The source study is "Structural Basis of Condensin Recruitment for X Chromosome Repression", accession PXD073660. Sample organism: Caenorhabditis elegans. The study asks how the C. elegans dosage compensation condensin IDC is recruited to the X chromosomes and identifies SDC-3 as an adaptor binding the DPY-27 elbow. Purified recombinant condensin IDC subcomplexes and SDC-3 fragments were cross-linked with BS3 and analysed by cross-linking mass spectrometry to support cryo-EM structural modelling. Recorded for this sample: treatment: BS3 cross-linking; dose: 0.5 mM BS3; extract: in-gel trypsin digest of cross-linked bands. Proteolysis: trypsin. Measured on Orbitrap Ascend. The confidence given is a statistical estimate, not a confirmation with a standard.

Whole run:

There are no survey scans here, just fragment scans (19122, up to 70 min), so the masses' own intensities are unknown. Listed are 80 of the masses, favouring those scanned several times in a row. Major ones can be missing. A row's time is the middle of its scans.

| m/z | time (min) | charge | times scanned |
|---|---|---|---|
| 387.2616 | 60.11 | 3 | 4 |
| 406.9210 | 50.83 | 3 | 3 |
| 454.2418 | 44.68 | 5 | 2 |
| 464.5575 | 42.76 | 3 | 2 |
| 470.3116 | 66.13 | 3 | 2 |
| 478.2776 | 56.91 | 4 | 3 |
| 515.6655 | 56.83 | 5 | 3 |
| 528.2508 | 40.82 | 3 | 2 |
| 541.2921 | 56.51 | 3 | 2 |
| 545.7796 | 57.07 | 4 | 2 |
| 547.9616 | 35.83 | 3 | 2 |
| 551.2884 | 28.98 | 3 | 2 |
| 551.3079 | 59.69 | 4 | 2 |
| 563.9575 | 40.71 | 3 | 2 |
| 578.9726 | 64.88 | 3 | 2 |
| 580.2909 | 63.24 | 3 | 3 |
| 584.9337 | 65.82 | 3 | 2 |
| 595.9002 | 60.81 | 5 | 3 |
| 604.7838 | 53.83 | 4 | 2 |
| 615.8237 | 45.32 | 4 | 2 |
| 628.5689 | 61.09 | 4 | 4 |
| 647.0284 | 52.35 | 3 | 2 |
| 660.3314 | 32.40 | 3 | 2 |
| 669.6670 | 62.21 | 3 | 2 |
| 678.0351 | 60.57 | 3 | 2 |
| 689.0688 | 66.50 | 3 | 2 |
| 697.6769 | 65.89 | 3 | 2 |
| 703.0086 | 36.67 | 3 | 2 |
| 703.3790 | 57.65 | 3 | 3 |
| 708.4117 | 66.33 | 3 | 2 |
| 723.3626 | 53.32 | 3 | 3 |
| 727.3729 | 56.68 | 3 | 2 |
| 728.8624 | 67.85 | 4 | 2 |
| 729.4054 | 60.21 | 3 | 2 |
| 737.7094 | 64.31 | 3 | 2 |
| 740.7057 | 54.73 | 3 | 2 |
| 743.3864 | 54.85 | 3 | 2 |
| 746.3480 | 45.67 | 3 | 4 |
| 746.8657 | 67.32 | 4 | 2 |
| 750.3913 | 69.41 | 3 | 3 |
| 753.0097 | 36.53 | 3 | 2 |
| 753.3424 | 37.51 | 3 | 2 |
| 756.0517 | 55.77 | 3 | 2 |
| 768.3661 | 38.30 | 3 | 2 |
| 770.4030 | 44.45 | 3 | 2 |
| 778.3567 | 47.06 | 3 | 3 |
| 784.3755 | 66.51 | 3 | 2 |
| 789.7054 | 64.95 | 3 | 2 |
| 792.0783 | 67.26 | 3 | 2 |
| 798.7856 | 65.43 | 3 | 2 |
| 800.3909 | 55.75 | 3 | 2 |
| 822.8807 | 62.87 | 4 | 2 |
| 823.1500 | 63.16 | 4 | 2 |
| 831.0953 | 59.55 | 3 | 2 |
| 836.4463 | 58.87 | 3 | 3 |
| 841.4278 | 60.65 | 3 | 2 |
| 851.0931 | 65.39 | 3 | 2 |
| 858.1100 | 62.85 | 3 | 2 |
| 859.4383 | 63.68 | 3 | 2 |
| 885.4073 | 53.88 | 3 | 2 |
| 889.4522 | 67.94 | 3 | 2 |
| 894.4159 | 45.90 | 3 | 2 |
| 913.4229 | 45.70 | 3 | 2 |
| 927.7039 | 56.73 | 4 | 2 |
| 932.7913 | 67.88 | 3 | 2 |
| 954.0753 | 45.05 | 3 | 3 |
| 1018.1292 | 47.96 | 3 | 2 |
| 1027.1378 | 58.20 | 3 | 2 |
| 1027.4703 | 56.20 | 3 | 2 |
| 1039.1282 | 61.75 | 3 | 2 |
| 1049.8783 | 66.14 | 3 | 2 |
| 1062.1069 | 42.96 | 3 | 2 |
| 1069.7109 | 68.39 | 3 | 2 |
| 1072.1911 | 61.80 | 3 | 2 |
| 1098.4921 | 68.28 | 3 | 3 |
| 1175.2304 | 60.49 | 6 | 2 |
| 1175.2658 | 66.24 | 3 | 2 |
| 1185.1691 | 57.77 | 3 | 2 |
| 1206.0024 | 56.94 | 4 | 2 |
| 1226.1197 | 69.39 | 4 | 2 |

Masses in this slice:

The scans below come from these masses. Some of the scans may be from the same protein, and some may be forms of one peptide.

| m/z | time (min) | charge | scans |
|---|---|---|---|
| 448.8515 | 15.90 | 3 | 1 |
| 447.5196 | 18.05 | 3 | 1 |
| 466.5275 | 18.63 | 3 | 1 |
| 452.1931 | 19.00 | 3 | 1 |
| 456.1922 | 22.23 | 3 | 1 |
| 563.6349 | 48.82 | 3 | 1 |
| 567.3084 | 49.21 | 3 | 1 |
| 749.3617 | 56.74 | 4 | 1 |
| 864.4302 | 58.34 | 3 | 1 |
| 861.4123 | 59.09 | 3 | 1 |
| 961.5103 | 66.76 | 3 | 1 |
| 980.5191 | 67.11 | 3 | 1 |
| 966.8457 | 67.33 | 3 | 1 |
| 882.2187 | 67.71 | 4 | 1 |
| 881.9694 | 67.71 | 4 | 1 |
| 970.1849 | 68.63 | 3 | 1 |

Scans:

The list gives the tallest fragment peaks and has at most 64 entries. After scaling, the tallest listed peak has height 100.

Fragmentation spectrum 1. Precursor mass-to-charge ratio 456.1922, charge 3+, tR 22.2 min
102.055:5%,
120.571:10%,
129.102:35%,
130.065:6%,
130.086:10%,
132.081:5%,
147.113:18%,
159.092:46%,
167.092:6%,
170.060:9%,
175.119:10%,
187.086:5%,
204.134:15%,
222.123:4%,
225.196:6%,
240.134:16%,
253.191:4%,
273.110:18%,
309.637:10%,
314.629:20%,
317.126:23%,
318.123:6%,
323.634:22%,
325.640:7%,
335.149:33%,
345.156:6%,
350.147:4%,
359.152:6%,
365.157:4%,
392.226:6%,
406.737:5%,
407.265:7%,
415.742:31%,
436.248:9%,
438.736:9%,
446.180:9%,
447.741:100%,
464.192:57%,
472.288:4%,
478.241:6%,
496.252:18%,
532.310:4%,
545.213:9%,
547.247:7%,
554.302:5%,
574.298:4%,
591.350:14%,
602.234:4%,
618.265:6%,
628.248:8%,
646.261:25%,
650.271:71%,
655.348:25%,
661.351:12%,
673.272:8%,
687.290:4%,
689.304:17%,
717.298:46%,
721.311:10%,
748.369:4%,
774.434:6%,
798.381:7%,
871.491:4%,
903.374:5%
Ions assigned:
- 102.055: imm. E
- 159.092: imm. W
- 175.119: y1
- 273.110: b4(2+)
- 314.629: b5-H2O(2+)
- 317.126: y4-NH3(2+)
- 318.123: y2-NH3
- 323.634: b5(2+)
- 325.640: y4(2+)
- 335.149: y2
- 350.147: b6-H2O(2+)
- 359.152: b6(2+)
- 446.180: y3-H2O
- 464.192: y3
- 545.213: b4
- 547.247: y8(2+)
- 618.265: a5
- 628.248: b5-H2O
- 646.261: b5
- 650.271: y4
- 689.304: a6
- 717.298: b6
- 721.311: y5
- 903.374: b7
Possible sequences:
1) (+26.02)-SC(+57.02)RDTAWEC(+57.02)R	probable, 85%
Protein: Condensin complex subunit capg-1 (capg-1, G5EFJ4)

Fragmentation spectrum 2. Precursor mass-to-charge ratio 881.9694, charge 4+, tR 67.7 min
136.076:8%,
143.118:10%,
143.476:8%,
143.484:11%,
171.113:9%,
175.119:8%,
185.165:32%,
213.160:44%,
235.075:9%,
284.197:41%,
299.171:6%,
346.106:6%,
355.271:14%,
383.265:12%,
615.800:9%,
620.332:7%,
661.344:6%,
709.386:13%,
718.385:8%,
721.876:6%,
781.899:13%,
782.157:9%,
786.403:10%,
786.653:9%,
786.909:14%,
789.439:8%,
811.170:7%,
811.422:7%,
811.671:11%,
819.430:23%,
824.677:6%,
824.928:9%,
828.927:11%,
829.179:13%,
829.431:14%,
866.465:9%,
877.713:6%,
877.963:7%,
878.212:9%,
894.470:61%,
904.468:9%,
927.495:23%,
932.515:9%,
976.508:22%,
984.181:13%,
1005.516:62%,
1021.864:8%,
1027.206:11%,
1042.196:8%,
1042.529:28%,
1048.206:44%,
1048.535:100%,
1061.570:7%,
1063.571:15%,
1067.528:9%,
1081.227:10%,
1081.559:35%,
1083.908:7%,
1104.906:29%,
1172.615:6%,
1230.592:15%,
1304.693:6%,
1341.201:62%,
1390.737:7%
Ions assigned:
- 136.076: imm. Y
- 143.118: int(VA-CO)
- 171.113: int(VA)
- 175.119: y1
- 185.165: a2
- 213.160: b2
- 235.075: int(SM(+15.99))
- 284.197: b3
- 299.171: int(AVQ)
- 355.271: a4
- 383.265: b4
- 615.800: y9(2+)
- 661.344: y5
- 709.386: y17(3+)
- 721.876: y11(2+)
- 789.439: y6
- 811.170: y27(4+)
- 811.422: y27(4+)+i
- 811.671: y27(4+)+2i
- 819.430: b15-NH3(2+)
- 828.927: y28(4+)
- 829.179: y28(4+)+i
- 829.431: y28(4+)+2i
- 877.713: p-NH3(4+)
- 877.963: p-NH3(4+)+i
- 878.212: p-NH3(4+)+2i
- 894.470: y22(3+)
- 904.468: y7
- 927.495: y23(3+)
- 932.515: b17-NH3(2+)
- 976.508: y24(3+)
- 1005.516: y25(3+)
- 1048.206: y26(3+)
- 1048.535: y26(3+)+i
- 1063.571: y17(2+)
- 1067.528: y8
- 1081.227: y27(3+)
- 1081.559: y27(3+)+i
- 1104.906: y28(3+)
- 1230.592: y9
- 1341.201: y22(2+)
- 1390.737: y23(2+)
Possible sequences:
1) LVAVQSM(+15.99)VPLETDVRLLSDIVYYDKC(+57.02)LNVR	secure, 99%
Protein: Condensin complex subunit capg-1 (capg-1, G5EFJ4)

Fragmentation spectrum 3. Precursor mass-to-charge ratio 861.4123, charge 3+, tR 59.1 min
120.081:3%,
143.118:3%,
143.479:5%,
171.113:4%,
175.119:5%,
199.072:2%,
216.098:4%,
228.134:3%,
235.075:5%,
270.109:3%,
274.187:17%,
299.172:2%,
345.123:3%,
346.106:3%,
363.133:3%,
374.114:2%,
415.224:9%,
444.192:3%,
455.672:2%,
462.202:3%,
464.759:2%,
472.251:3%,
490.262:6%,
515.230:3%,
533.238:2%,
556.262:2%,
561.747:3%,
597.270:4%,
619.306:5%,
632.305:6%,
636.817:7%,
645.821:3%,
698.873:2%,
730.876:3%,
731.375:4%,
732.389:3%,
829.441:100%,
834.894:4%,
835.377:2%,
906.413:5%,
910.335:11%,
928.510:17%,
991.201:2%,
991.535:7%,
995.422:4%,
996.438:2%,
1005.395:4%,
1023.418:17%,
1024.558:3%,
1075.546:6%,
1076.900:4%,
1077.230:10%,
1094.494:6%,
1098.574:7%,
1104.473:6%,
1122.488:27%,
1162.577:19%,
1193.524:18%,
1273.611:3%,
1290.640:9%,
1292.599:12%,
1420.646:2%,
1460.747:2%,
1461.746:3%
Ions assigned:
- 143.118: int(VA-CO)
- 171.113: int(VA)
- 175.119: y1
- 199.072: b2-H2O
- 216.098: int(QS)
- 228.134: int(VQ)
- 235.075: int(SM(+15.99))
- 270.109: b3-H2O
- 274.187: y2
- 299.172: int(AVQ)
- 345.123: int(QSM(+15.99)-H2O)
- 363.133: int(QSM(+15.99))
- 415.224: y7(2+)
- 455.672: b7(2+)
- 462.202: int(VQSM(+15.99))
- 464.759: y8(2+)
- 472.251: y4-H2O
- 490.262: y4
- 556.262: int(PLETD)
- 561.747: b9(2+)
- 597.270: b10(2+)
- 619.306: y5
- 636.817: y11-H2O(2+)
- 645.821: y11(2+)
- 698.873: y13-CH4SO(2+)
- 730.876: y13(2+)
- 731.375: y13(2+)+i
- 732.389: y6
- 829.441: y7
- 910.335: b7
- 928.510: y8
- 995.422: a8
- 1023.418: b8
- 1075.546: y9
- 1094.494: a9
- 1098.574: y10-CH4SO
- 1104.473: b9-H2O
- 1122.488: b9
- 1162.577: y10
- 1193.524: b10
- 1273.611: y11-NH3
- 1290.640: y11
- 1292.599: b11
- 1420.646: b12
- 1460.747: y13
- 1461.746: y13+i
Possible sequences:
1) DTAWEC(+47.98)RLVAVQSM(+15.99)VPLETDVR	probable, 85%
Protein: Condensin complex subunit capg-1 (capg-1, G5EFJ4)

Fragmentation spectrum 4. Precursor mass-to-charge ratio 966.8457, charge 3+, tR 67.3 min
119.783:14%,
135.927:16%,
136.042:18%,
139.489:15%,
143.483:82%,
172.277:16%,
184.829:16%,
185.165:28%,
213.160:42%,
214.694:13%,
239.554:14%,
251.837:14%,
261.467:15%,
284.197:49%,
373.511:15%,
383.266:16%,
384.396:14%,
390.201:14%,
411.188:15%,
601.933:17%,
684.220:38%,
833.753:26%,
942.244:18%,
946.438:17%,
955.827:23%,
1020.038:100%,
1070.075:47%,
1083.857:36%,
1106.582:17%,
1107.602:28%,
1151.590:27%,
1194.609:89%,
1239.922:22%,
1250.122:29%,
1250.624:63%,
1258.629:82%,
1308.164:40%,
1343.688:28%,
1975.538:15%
Ions assigned:
- 185.165: a2
- 213.160: b2
- 284.197: b3
- 383.266: b4
- 1020.038: y17(2+)
- 1106.582: b20(2+)
- 1194.609: y20(2+)
- 1250.122: y21-NH3(2+)
- 1250.624: y21-NH3(2+)+i
- 1258.629: y21(2+)
- 1308.164: y22(2+)
- 1343.688: y23(2+)
Possible sequences:
1) LVAVQSM(+31.99)VPLETDVRLLSDIVYYDK	uncertain, 40%
Protein: Condensin complex subunit capg-1 (capg-1, G5EFJ4), if the peptide is right

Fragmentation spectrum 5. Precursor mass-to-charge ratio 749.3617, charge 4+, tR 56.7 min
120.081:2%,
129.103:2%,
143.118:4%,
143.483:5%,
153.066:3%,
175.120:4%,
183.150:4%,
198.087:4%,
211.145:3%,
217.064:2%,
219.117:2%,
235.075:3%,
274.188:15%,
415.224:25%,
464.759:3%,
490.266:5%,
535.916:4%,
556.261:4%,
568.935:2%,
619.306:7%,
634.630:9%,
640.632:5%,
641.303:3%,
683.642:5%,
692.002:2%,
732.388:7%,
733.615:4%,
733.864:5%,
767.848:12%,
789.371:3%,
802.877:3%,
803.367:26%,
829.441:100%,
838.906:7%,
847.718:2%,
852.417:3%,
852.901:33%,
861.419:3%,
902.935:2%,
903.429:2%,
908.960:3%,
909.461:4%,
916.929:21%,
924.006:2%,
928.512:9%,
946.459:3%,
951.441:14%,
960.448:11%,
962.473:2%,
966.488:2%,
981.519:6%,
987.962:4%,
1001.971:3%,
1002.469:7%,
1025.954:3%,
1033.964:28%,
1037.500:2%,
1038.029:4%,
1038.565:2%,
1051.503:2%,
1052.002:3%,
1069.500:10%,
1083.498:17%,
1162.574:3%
Relative to scan 3, the neutral mass is about 412.20 Da heavier. The peaks in common include scan 3's y4, y5, y6, y7, y7(2+), y8, y8(2+) and y10. Shifted by that mass, divided by the ion's charge: that scan's b9(2+) to 767.848 (b12(2+) here), b10(2+) to 803.367 (b13(2+) here).
Ions assigned:
- 175.120: y1
- 183.150: int(PL-CO)
- 211.145: int(PL)
- 217.064: int(SM(+15.99)-H2O)
- 235.075: int(SM(+15.99))
- 274.188: y2
- 415.224: y7(2+)
- 464.759: y8(2+)
- 490.266: y4
- 535.916: b13(3+)
- 556.261: int(PLETD)
- 568.935: b14(3+)
- 619.306: y5
- 640.632: b16(3+)
- 732.388: y6
- 767.848: b12(2+)
- 803.367: b13(2+)
- 829.441: y7
- 852.901: b14(2+)
- 916.929: b15(2+)
- 928.512: y8
- 951.441: b16-H2O(2+)
- 960.448: b16(2+)
- 1033.964: b17(2+)
- 1083.498: b18(2+)
- 1162.574: y10
Possible sequences:
1) SC(+57.02)RDTAWEC(+57.02)RLVAVQSM(+15.99)VPLETDVR	secure, 99%
Protein: Condensin complex subunit capg-1 (capg-1, G5EFJ4)

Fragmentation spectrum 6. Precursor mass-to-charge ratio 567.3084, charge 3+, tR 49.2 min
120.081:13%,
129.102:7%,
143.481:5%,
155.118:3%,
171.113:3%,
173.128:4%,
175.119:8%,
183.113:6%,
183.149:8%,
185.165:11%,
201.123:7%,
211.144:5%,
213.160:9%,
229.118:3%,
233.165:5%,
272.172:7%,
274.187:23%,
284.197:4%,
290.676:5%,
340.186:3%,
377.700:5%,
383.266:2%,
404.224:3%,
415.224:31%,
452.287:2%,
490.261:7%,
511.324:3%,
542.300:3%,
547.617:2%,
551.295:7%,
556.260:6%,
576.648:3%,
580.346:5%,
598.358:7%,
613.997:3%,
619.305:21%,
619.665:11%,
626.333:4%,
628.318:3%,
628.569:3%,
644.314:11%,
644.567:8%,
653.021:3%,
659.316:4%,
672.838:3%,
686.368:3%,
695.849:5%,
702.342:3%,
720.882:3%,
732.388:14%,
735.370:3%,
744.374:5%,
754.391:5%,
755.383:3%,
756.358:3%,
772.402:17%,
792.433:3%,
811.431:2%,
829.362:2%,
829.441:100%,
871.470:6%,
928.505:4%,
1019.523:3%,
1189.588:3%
Ions assigned: nothing assigned
Possible sequences: unknown

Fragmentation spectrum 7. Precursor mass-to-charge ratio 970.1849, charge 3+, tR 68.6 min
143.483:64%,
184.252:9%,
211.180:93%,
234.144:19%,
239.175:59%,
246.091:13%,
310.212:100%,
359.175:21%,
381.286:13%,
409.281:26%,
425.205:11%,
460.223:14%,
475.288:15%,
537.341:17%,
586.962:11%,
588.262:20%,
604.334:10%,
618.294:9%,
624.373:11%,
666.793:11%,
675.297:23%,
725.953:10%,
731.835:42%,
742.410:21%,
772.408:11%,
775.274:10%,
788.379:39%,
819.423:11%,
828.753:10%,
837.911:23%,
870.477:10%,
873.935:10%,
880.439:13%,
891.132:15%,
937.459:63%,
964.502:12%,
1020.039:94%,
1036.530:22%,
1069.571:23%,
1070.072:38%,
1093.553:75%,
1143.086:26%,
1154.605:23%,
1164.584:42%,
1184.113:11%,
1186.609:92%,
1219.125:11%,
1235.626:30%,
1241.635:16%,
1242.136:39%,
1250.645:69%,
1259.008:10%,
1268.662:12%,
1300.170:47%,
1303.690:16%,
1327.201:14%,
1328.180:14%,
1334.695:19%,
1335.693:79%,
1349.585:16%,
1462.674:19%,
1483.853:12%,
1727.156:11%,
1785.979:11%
Ions assigned:
- 211.180: a2
- 239.175: b2
- 310.212: b3
- 381.286: a4
- 409.281: b4
- 425.205: y3
- 537.341: b5
- 588.262: y4
- 624.373: b6
- 742.410: y12(2+)
- 870.477: b8
- 964.502: p-NH3(3+)
- 1020.039: y17(2+)
- 1069.571: y18(2+)
- 1070.072: y18(2+)+i
- 1143.086: y19(2+)
- 1154.605: y20-CH4SO(2+)
- 1186.609: y20(2+)
- 1241.635: y21-H2O(2+)
- 1242.136: y21-NH3(2+)
- 1250.645: y21(2+)
- 1300.170: y22(2+)
- 1303.690: y23-CH4SO(2+)
- 1335.693: y23(2+)
Possible sequences:
1) (+26.02)-LVAVQSM(+15.99)VPLETDVRLLSDIVYYDK	outside chance, 30%
Protein: Condensin complex subunit capg-1 (capg-1, G5EFJ4), if the peptide is right

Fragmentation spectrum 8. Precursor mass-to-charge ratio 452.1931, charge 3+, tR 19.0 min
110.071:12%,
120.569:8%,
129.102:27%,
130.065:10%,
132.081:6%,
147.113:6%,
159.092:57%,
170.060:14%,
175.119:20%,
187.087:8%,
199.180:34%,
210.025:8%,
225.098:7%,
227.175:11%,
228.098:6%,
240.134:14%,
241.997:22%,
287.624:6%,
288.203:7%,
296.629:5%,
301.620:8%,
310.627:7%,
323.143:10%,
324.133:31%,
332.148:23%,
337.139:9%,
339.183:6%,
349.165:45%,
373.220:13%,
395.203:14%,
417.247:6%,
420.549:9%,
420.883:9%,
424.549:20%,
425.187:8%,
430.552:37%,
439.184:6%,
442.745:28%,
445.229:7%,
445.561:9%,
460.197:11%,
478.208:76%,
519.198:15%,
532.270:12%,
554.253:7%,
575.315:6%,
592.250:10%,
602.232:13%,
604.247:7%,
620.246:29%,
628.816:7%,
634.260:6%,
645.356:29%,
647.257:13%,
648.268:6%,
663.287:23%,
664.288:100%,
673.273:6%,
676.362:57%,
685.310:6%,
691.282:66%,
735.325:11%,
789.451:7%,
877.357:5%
Ions assigned:
- 159.092: imm. W
- 175.119: y1
- 301.620: b5-H2O(2+)
- 310.627: b5(2+)
- 324.133: y4-NH3(2+)
- 337.139: b6-H2O(2+)
- 349.165: y2
- 439.184: b7(2+)
- 460.197: y3-H2O
- 478.208: y3
- 519.198: b4
- 554.253: y8(2+)
- 592.250: a5
- 602.232: b5-H2O
- 620.246: b5
- 647.257: y4-NH3
- 663.287: a6
- 664.288: y4
- 673.273: b6-H2O
- 691.282: b6
- 735.325: y5
- 877.357: b7
Possible sequences:
1) SC(+57.02)RDTAWEC(+71.04)R	probable, 90%
Protein: Condensin complex subunit capg-1 (capg-1, G5EFJ4)

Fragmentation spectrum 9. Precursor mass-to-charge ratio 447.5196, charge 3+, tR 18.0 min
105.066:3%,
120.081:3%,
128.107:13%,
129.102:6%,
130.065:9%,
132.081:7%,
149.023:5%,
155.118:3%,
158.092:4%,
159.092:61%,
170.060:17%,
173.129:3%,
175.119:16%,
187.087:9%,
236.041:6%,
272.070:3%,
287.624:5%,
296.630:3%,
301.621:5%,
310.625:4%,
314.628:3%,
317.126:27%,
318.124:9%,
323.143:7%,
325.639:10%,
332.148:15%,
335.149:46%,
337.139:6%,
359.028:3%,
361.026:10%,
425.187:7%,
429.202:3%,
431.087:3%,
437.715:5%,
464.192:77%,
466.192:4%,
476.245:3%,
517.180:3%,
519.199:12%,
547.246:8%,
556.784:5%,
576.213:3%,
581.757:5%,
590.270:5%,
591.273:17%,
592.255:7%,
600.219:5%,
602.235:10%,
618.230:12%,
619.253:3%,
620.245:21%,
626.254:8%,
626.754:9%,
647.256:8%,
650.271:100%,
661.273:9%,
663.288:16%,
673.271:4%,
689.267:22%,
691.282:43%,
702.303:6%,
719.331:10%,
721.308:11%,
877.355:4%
Against scan 8, this peptide measures about 14.02 Da lighter. Recurring here: scan 8's b4, b5, b5(2+), b6, b7 and y1. Moved by the same mass, divided by the ion's charge: that scan's y2 to 335.149, y3 to 464.192, y4 to 650.271, y5 to 721.308, y8(2+) to 547.246.
Ions assigned:
- 158.092: y1-NH3
- 159.092: imm. W
- 175.119: y1
- 301.621: b5-H2O(2+)
- 310.625: b5(2+)
- 317.126: y4-NH3(2+)
- 318.124: y2-NH3
- 325.639: y4(2+)
- 335.149: y2
- 337.139: b6-H2O(2+)
- 464.192: y3
- 519.199: b4
- 547.246: y8(2+)
- 602.235: b5-H2O
- 620.245: b5
- 650.271: y4
- 663.288: a6
- 673.271: b6-H2O
- 691.282: b6
- 721.308: y5
- 877.355: b7
Possible sequences:
1) SC(+57.02)RDTAWEC(+57.02)R	secure, 99%
Protein: Condensin complex subunit capg-1 (capg-1, G5EFJ4)

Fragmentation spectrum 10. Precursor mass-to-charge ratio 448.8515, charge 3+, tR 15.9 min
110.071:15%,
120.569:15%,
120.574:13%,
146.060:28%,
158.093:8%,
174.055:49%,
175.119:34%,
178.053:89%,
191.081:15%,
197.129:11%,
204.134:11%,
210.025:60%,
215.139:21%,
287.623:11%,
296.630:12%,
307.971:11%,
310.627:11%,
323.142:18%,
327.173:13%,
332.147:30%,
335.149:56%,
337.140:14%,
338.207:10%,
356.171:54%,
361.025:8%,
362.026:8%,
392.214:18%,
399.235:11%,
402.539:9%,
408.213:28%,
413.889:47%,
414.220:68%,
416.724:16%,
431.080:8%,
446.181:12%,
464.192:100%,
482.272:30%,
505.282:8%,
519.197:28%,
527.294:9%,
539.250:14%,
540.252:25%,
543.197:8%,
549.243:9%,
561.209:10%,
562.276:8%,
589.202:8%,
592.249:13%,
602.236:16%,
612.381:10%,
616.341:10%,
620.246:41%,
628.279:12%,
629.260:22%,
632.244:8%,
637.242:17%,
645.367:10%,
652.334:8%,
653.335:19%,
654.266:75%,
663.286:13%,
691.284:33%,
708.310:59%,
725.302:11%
Relative to scan 9, this peptide measures about 4.00 Da heavier. The peaks in common include scan 9's b4, b5, b5(2+), b6, y1, y2 and y3. Shifted by that mass, divided by the ion's charge: that scan's y4 to 654.266, y5 to 725.302, y8(2+) to 549.243.
Ions assigned:
- 158.093: y1-NH3
- 175.119: y1
- 310.627: b5(2+)
- 335.149: y2
- 337.140: b6-H2O(2+)
- 446.181: y3-H2O
- 464.192: y3
- 519.197: b4
- 549.243: y8(2+)
- 592.249: a5
- 602.236: b5-H2O
- 620.246: b5
- 629.260: y9(2+)
- 637.242: y4-NH3
- 654.266: y4
- 663.286: a6
- 691.284: b6
- 725.302: y5
Possible sequences:
1) SC(+57.02)RDTAW(+3.99)EC(+57.02)R	probable, 90%
Protein: Condensin complex subunit capg-1 (capg-1, G5EFJ4)

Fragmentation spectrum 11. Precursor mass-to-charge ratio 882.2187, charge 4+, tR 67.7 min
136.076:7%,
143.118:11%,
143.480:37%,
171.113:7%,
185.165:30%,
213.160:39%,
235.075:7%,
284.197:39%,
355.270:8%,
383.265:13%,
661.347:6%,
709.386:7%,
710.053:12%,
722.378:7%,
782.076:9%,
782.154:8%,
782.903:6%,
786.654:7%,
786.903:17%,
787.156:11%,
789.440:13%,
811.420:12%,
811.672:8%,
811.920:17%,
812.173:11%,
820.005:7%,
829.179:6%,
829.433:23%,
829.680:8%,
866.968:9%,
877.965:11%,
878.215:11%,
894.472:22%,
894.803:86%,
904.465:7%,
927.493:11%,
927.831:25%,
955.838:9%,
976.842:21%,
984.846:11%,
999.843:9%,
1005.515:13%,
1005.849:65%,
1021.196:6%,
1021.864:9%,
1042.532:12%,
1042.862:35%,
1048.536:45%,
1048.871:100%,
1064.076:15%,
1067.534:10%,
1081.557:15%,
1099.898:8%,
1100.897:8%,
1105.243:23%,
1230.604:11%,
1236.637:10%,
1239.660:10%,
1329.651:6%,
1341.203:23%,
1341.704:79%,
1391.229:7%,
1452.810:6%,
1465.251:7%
Ions assigned:
- 136.076: imm. Y
- 185.165: a2
- 213.160: b2
- 284.197: b3
- 355.270: a4
- 383.265: b4
- 661.347: y5
- 709.386: y17(3+)
- 789.440: y6
- 894.472: y22(3+)
- 894.803: y22(3+)+i
- 904.465: y7
- 927.493: y23(3+)
- 927.831: y23(3+)+i
- 1005.515: y25(3+)
- 1005.849: y25(3+)+i
- 1067.534: y8
- 1230.604: y9
- 1329.651: y10
- 1341.203: y22(2+)
- 1341.704: y22(2+)+i
Possible sequences:
1) LVAVQSM(+15.99)VPLETDVRLLSDIVYYDKC(+57.02)LNVR via the M+1 peak	favoured, 70%
Protein: Condensin complex subunit capg-1 (capg-1, G5EFJ4), if the peptide is right

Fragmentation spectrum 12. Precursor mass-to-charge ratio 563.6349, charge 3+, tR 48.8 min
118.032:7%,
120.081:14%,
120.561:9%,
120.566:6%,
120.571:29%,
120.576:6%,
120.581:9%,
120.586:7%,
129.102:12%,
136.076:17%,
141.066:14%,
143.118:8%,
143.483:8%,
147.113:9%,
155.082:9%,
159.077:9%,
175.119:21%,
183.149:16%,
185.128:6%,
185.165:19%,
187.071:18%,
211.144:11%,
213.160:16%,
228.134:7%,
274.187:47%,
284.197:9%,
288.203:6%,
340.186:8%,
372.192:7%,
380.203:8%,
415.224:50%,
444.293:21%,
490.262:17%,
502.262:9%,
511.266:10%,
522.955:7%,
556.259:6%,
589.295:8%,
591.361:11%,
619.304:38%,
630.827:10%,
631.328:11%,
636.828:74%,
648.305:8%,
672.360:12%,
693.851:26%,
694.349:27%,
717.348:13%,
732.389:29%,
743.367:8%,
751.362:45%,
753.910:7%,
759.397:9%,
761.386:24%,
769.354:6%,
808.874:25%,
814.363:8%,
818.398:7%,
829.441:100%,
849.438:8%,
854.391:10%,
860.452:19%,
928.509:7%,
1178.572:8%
Compared with scan 5, this peptide measures about 1305.53 Da lighter. The peaks in common include scan 5's y1, y2, y4, y5, y6, y7, y7(2+) and y8.
Ions assigned:
- 175.119: y1
- 183.149: int(PL-CO)
- 185.165: a2
- 211.144: int(PL)
- 213.160: b2
- 228.134: int(VQ)
- 274.187: y2
- 284.197: b3
- 340.186: int(PLE)
- 372.192: y3-NH3
- 415.224: y7(2+)
- 490.262: y4
- 556.259: int(PLETD)
- 619.304: y5
- 694.349: y12-H2O(2+)
- 732.389: y6
- 761.386: b7
- 829.441: y7
- 860.452: b8
- 928.509: y8
- 1178.572: y10
Possible sequences:
1) LVAVQSM(+31.99)VPLETDVR	probable, 85%
Protein: Condensin complex subunit capg-1 (capg-1, G5EFJ4)

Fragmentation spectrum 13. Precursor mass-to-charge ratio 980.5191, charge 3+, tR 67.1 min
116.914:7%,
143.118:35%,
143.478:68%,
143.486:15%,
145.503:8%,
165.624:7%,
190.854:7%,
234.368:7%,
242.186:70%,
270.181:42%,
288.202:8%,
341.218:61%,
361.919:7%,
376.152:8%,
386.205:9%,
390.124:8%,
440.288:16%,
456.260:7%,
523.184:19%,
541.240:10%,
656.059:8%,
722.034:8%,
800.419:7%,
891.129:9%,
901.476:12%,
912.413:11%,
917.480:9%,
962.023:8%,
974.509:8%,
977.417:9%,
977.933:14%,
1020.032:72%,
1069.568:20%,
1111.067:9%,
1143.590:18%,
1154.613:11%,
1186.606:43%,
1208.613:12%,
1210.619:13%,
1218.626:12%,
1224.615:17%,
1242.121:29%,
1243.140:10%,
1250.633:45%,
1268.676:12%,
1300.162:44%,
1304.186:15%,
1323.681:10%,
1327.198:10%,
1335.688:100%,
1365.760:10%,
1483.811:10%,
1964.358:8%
Ions assigned:
- 143.118: a1
- 242.186: a2
- 270.181: b2
- 341.218: b3
- 386.205: int(AVQS)
- 440.288: b4
- 800.419: y6
- 901.476: b8
- 974.509: p-H2O(3+)
- 1020.032: y17(2+)
- 1069.568: y18(2+)
- 1154.613: y20-CH4SO(2+)
- 1186.606: y20(2+)
- 1210.619: y10-H2O
- 1218.626: y21-CH4SO(2+)
- 1242.121: y21-NH3(2+)
- 1250.633: y21(2+)
- 1300.162: y22(2+)
- 1323.681: b12-H2O
- 1335.688: y23(2+)
- 1483.811: y12
Possible sequences:
1) (+57.02)-LVAVQSM(+15.99)VPLETDVRLLSDIVYYDK	outside chance, 30%
Protein: Condensin complex subunit capg-1 (capg-1, G5EFJ4), if the peptide is right

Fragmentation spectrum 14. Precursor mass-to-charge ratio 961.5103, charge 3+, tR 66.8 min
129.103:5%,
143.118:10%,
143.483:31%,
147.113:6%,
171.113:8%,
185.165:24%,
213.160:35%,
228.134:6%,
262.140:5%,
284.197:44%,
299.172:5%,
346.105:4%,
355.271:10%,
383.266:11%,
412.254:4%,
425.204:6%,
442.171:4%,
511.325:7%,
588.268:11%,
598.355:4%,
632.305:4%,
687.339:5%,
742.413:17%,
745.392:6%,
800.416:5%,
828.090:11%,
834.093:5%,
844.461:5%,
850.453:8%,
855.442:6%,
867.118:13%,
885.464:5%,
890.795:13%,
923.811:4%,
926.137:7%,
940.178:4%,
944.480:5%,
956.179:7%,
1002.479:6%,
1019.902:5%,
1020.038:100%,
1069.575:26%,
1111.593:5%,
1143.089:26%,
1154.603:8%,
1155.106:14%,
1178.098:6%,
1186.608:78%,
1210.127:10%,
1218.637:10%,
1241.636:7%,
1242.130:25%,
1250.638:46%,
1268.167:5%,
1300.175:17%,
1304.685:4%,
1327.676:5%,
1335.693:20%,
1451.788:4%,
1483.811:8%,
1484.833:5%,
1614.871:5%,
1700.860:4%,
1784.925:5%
Against scan 2, this peptide measures about 642.34 Da lighter. The peaks in common include that scan's b2, b3 and b4. Shifted by that mass, divided by the ion's charge: scan 2's y17(2+) to 742.413 (y12(2+) here), y22(2+) to 1020.038 (y17(2+) here), y23(2+) to 1069.575 (y18(2+) here), y27(3+) to 867.118 (y22(3+) here), y28(3+) to 890.795 (y23(3+) here).
Ions assigned:
- 129.103: y1-H2O
- 143.118: int(VA-CO)
- 147.113: y1
- 171.113: int(VA)
- 185.165: a2
- 213.160: b2
- 228.134: int(VQ)
- 262.140: y2
- 284.197: b3
- 299.172: int(AVQ)
- 355.271: a4
- 383.266: b4
- 425.204: y3
- 511.325: b5
- 588.268: y4
- 598.355: b6
- 687.339: y5
- 742.413: y12(2+)
- 745.392: b7
- 800.416: y6
- 844.461: b8
- 850.453: y14(2+)
- 867.118: y22(3+)
- 890.795: y23(3+)
- 940.178: p-CH4SO(3+)
- 1002.479: y8
- 1020.038: y17(2+)
- 1069.575: y18(2+)
- 1143.089: y19(2+)
- 1154.603: y20-CH4SO(2+)
- 1155.106: y20-CH4SO(2+)+i
- 1178.098: y20-NH3(2+)
- 1186.608: y20(2+)
- 1218.637: y21-CH4SO(2+)
- 1241.636: y21-H2O(2+)
- 1242.130: y21-NH3(2+)
- 1250.638: y21(2+)
- 1268.167: y22-CH4SO(2+)
- 1300.175: y22(2+)
- 1335.693: y23(2+)
- 1483.811: y12
Possible sequences:
1) LVAVQSM(+15.99)VPLETDVRLLSDIVYYDK	secure, 99%
Protein: Condensin complex subunit capg-1 (capg-1, G5EFJ4)

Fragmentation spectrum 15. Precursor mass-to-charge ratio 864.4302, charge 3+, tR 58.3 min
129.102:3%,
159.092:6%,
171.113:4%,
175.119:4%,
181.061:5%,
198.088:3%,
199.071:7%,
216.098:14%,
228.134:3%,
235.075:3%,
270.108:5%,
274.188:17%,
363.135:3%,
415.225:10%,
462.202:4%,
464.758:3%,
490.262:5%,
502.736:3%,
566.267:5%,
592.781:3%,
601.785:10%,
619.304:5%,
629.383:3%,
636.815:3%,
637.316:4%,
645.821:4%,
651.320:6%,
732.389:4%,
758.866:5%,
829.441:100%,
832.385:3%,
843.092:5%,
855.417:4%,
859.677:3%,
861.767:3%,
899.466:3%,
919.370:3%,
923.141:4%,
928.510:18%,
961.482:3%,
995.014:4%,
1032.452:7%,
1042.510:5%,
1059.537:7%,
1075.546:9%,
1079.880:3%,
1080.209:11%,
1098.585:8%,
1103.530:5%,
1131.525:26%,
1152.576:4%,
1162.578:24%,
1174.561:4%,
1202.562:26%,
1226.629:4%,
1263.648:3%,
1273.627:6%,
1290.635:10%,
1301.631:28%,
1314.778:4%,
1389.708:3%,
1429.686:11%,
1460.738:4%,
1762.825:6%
Compared with scan 3, this peptide measures about 9.05 Da heavier. Recurring here: that scan's y7(2+), y8, y8(2+), y9, y10, y11, y11(2+) and y13. Shifted by that mass, divided by the ion's charge: scan 3's b7 to 919.370, b8 to 1032.452, b9 to 1131.525, b9(2+) to 566.267, b10 to 1202.562.
Ions assigned:
- 159.092: imm. W
- 171.113: int(VA)
- 175.119: y1
- 198.088: int(QS-H2O)
- 199.071: b2-H2O
- 216.098: int(QS)
- 228.134: int(VQ)
- 235.075: int(SM(+15.99))
- 270.108: b3-H2O
- 274.188: y2
- 363.135: int(QSM(+15.99))
- 415.225: y7(2+)
- 462.202: int(VQSM(+15.99))
- 464.758: y8(2+)
- 490.262: y4
- 566.267: b9(2+)
- 592.781: b10-H2O(2+)
- 601.785: b10(2+)
- 619.304: y5
- 636.815: y11-H2O(2+)
- 637.316: y11-H2O(2+)+i
- 645.821: y11(2+)
- 651.320: b11(2+)
- 732.389: y6
- 758.866: b13(2+)
- 829.441: y7
- 832.385: b14(2+)
- 843.092: p-CH4SO(3+)
- 919.370: b7
- 928.510: y8
- 995.014: y17(2+)
- 1032.452: b8
- 1042.510: b18-H2O(2+)
- 1059.537: y18(2+)
- 1075.546: y9
- 1098.585: y10-CH4SO
- 1103.530: a9
- 1131.525: b9
- 1152.576: y19(2+)
- 1162.578: y10
- 1174.561: a10
- 1202.562: b10
- 1226.629: y11-CH4SO
- 1273.627: a11
- 1290.635: y11
- 1301.631: b11
- 1389.708: y12
- 1429.686: b12
- 1460.738: y13
- 1762.825: b15
Possible sequences:
1) DTAWEC(+57.02)RLVAVQSM(+15.99)VPLETDVR	probable, 90%
Protein: Condensin complex subunit capg-1 (capg-1, G5EFJ4)

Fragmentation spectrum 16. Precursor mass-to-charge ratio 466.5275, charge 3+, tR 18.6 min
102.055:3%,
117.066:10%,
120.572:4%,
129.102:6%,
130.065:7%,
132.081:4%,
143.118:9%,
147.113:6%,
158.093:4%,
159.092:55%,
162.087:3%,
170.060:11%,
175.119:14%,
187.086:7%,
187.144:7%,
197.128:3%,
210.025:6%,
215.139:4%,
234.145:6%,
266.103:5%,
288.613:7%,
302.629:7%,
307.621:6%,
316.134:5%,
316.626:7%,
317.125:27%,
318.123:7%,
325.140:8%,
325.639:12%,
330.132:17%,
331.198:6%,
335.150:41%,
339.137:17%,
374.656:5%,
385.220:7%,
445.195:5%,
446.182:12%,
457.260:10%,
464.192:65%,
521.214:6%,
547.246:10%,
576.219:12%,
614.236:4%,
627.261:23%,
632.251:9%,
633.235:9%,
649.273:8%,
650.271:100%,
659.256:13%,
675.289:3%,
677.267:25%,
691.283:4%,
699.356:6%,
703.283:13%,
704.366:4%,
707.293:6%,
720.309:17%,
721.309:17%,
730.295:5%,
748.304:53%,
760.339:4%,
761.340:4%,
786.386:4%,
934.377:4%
Relative to scan 9, this peptide measures about 57.02 Da heavier. Recurring here: that scan's y1, y2, y3, y4, y4(2+), y5 and y8(2+). Shifted by that mass, divided by the ion's charge: that scan's b4 to 576.219, b5 to 677.267, b5(2+) to 339.137, b6 to 748.304, b7 to 934.377.
Ions assigned:
- 102.055: imm. E
- 117.066: a1
- 158.093: y1-NH3
- 159.092: imm. W
- 175.119: y1
- 288.613: b4(2+)
- 317.125: y4-NH3(2+)
- 318.123: y2-NH3
- 325.639: y4(2+)
- 330.132: b5-H2O(2+)
- 335.150: y2
- 339.137: b5(2+)
- 374.656: b6(2+)
- 446.182: y3-H2O
- 464.192: y3
- 547.246: y8(2+)
- 576.219: b4
- 627.261: y9(2+)
- 649.273: a5
- 650.271: y4
- 659.256: b5-H2O
- 677.267: b5
- 720.309: a6
- 721.309: y5
- 730.295: b6-H2O
- 748.304: b6
- 934.377: b7
Possible sequences:
1) (+57.02)-SC(+57.02)RDTAWEC(+57.02)R	probable, 90%
Protein: Condensin complex subunit capg-1 (capg-1, G5EFJ4)

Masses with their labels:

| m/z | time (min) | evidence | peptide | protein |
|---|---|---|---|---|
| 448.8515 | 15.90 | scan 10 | SC(+57.02)RDTAW(+3.99)EC(+57.02)R | capg-1 |
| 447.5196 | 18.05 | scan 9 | SC(+57.02)RDTAWEC(+57.02)R | capg-1 |
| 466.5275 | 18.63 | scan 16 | (+57.02)-SC(+57.02)RDTAWEC(+57.02)R | capg-1 |
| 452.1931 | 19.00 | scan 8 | SC(+57.02)RDTAWEC(+71.04)R | capg-1 |
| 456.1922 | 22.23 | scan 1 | (+26.02)-SC(+57.02)RDTAWEC(+57.02)R | capg-1 |
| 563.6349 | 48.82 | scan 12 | LVAVQSM(+31.99)VPLETDVR | capg-1 |
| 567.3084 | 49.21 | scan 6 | no label | - |
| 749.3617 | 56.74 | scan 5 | SC(+57.02)RDTAWEC(+57.02)RLVAVQSM(+15.99)VPLETDVR | capg-1 |
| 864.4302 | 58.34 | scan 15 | DTAWEC(+57.02)RLVAVQSM(+15.99)VPLETDVR | capg-1 |
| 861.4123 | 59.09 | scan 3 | DTAWEC(+47.98)RLVAVQSM(+15.99)VPLETDVR | capg-1 |
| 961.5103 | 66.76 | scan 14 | LVAVQSM(+15.99)VPLETDVRLLSDIVYYDK | capg-1 |
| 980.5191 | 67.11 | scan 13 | (+57.02)-LVAVQSM(+15.99)VPLETDVRLLSDIVYYDK (only a guess) | capg-1, if the peptide is right |
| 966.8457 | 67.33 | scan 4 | LVAVQSM(+31.99)VPLETDVRLLSDIVYYDK (only a guess) | capg-1, if the peptide is right |
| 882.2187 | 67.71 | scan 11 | LVAVQSM(+15.99)VPLETDVRLLSDIVYYDKC(+57.02)LNVR via the M+1 peak (uncertain) | capg-1, if the peptide is right |
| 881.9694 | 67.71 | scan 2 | LVAVQSM(+15.99)VPLETDVRLLSDIVYYDKC(+57.02)LNVR | capg-1 |
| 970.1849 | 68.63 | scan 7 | (+26.02)-LVAVQSM(+15.99)VPLETDVRLLSDIVYYDK (only a guess) | capg-1, if the peptide is right |

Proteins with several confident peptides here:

- Scans 1, 2, 3, 5, 8, 9, 10, 12, 14, 15 and 16: 6 peptides of Condensin complex subunit capg-1 (capg-1, G5EFJ4). These scans cover residues 282-321 of its 1153 residues. Scans 4, 7, 11 and 13 may belong here too.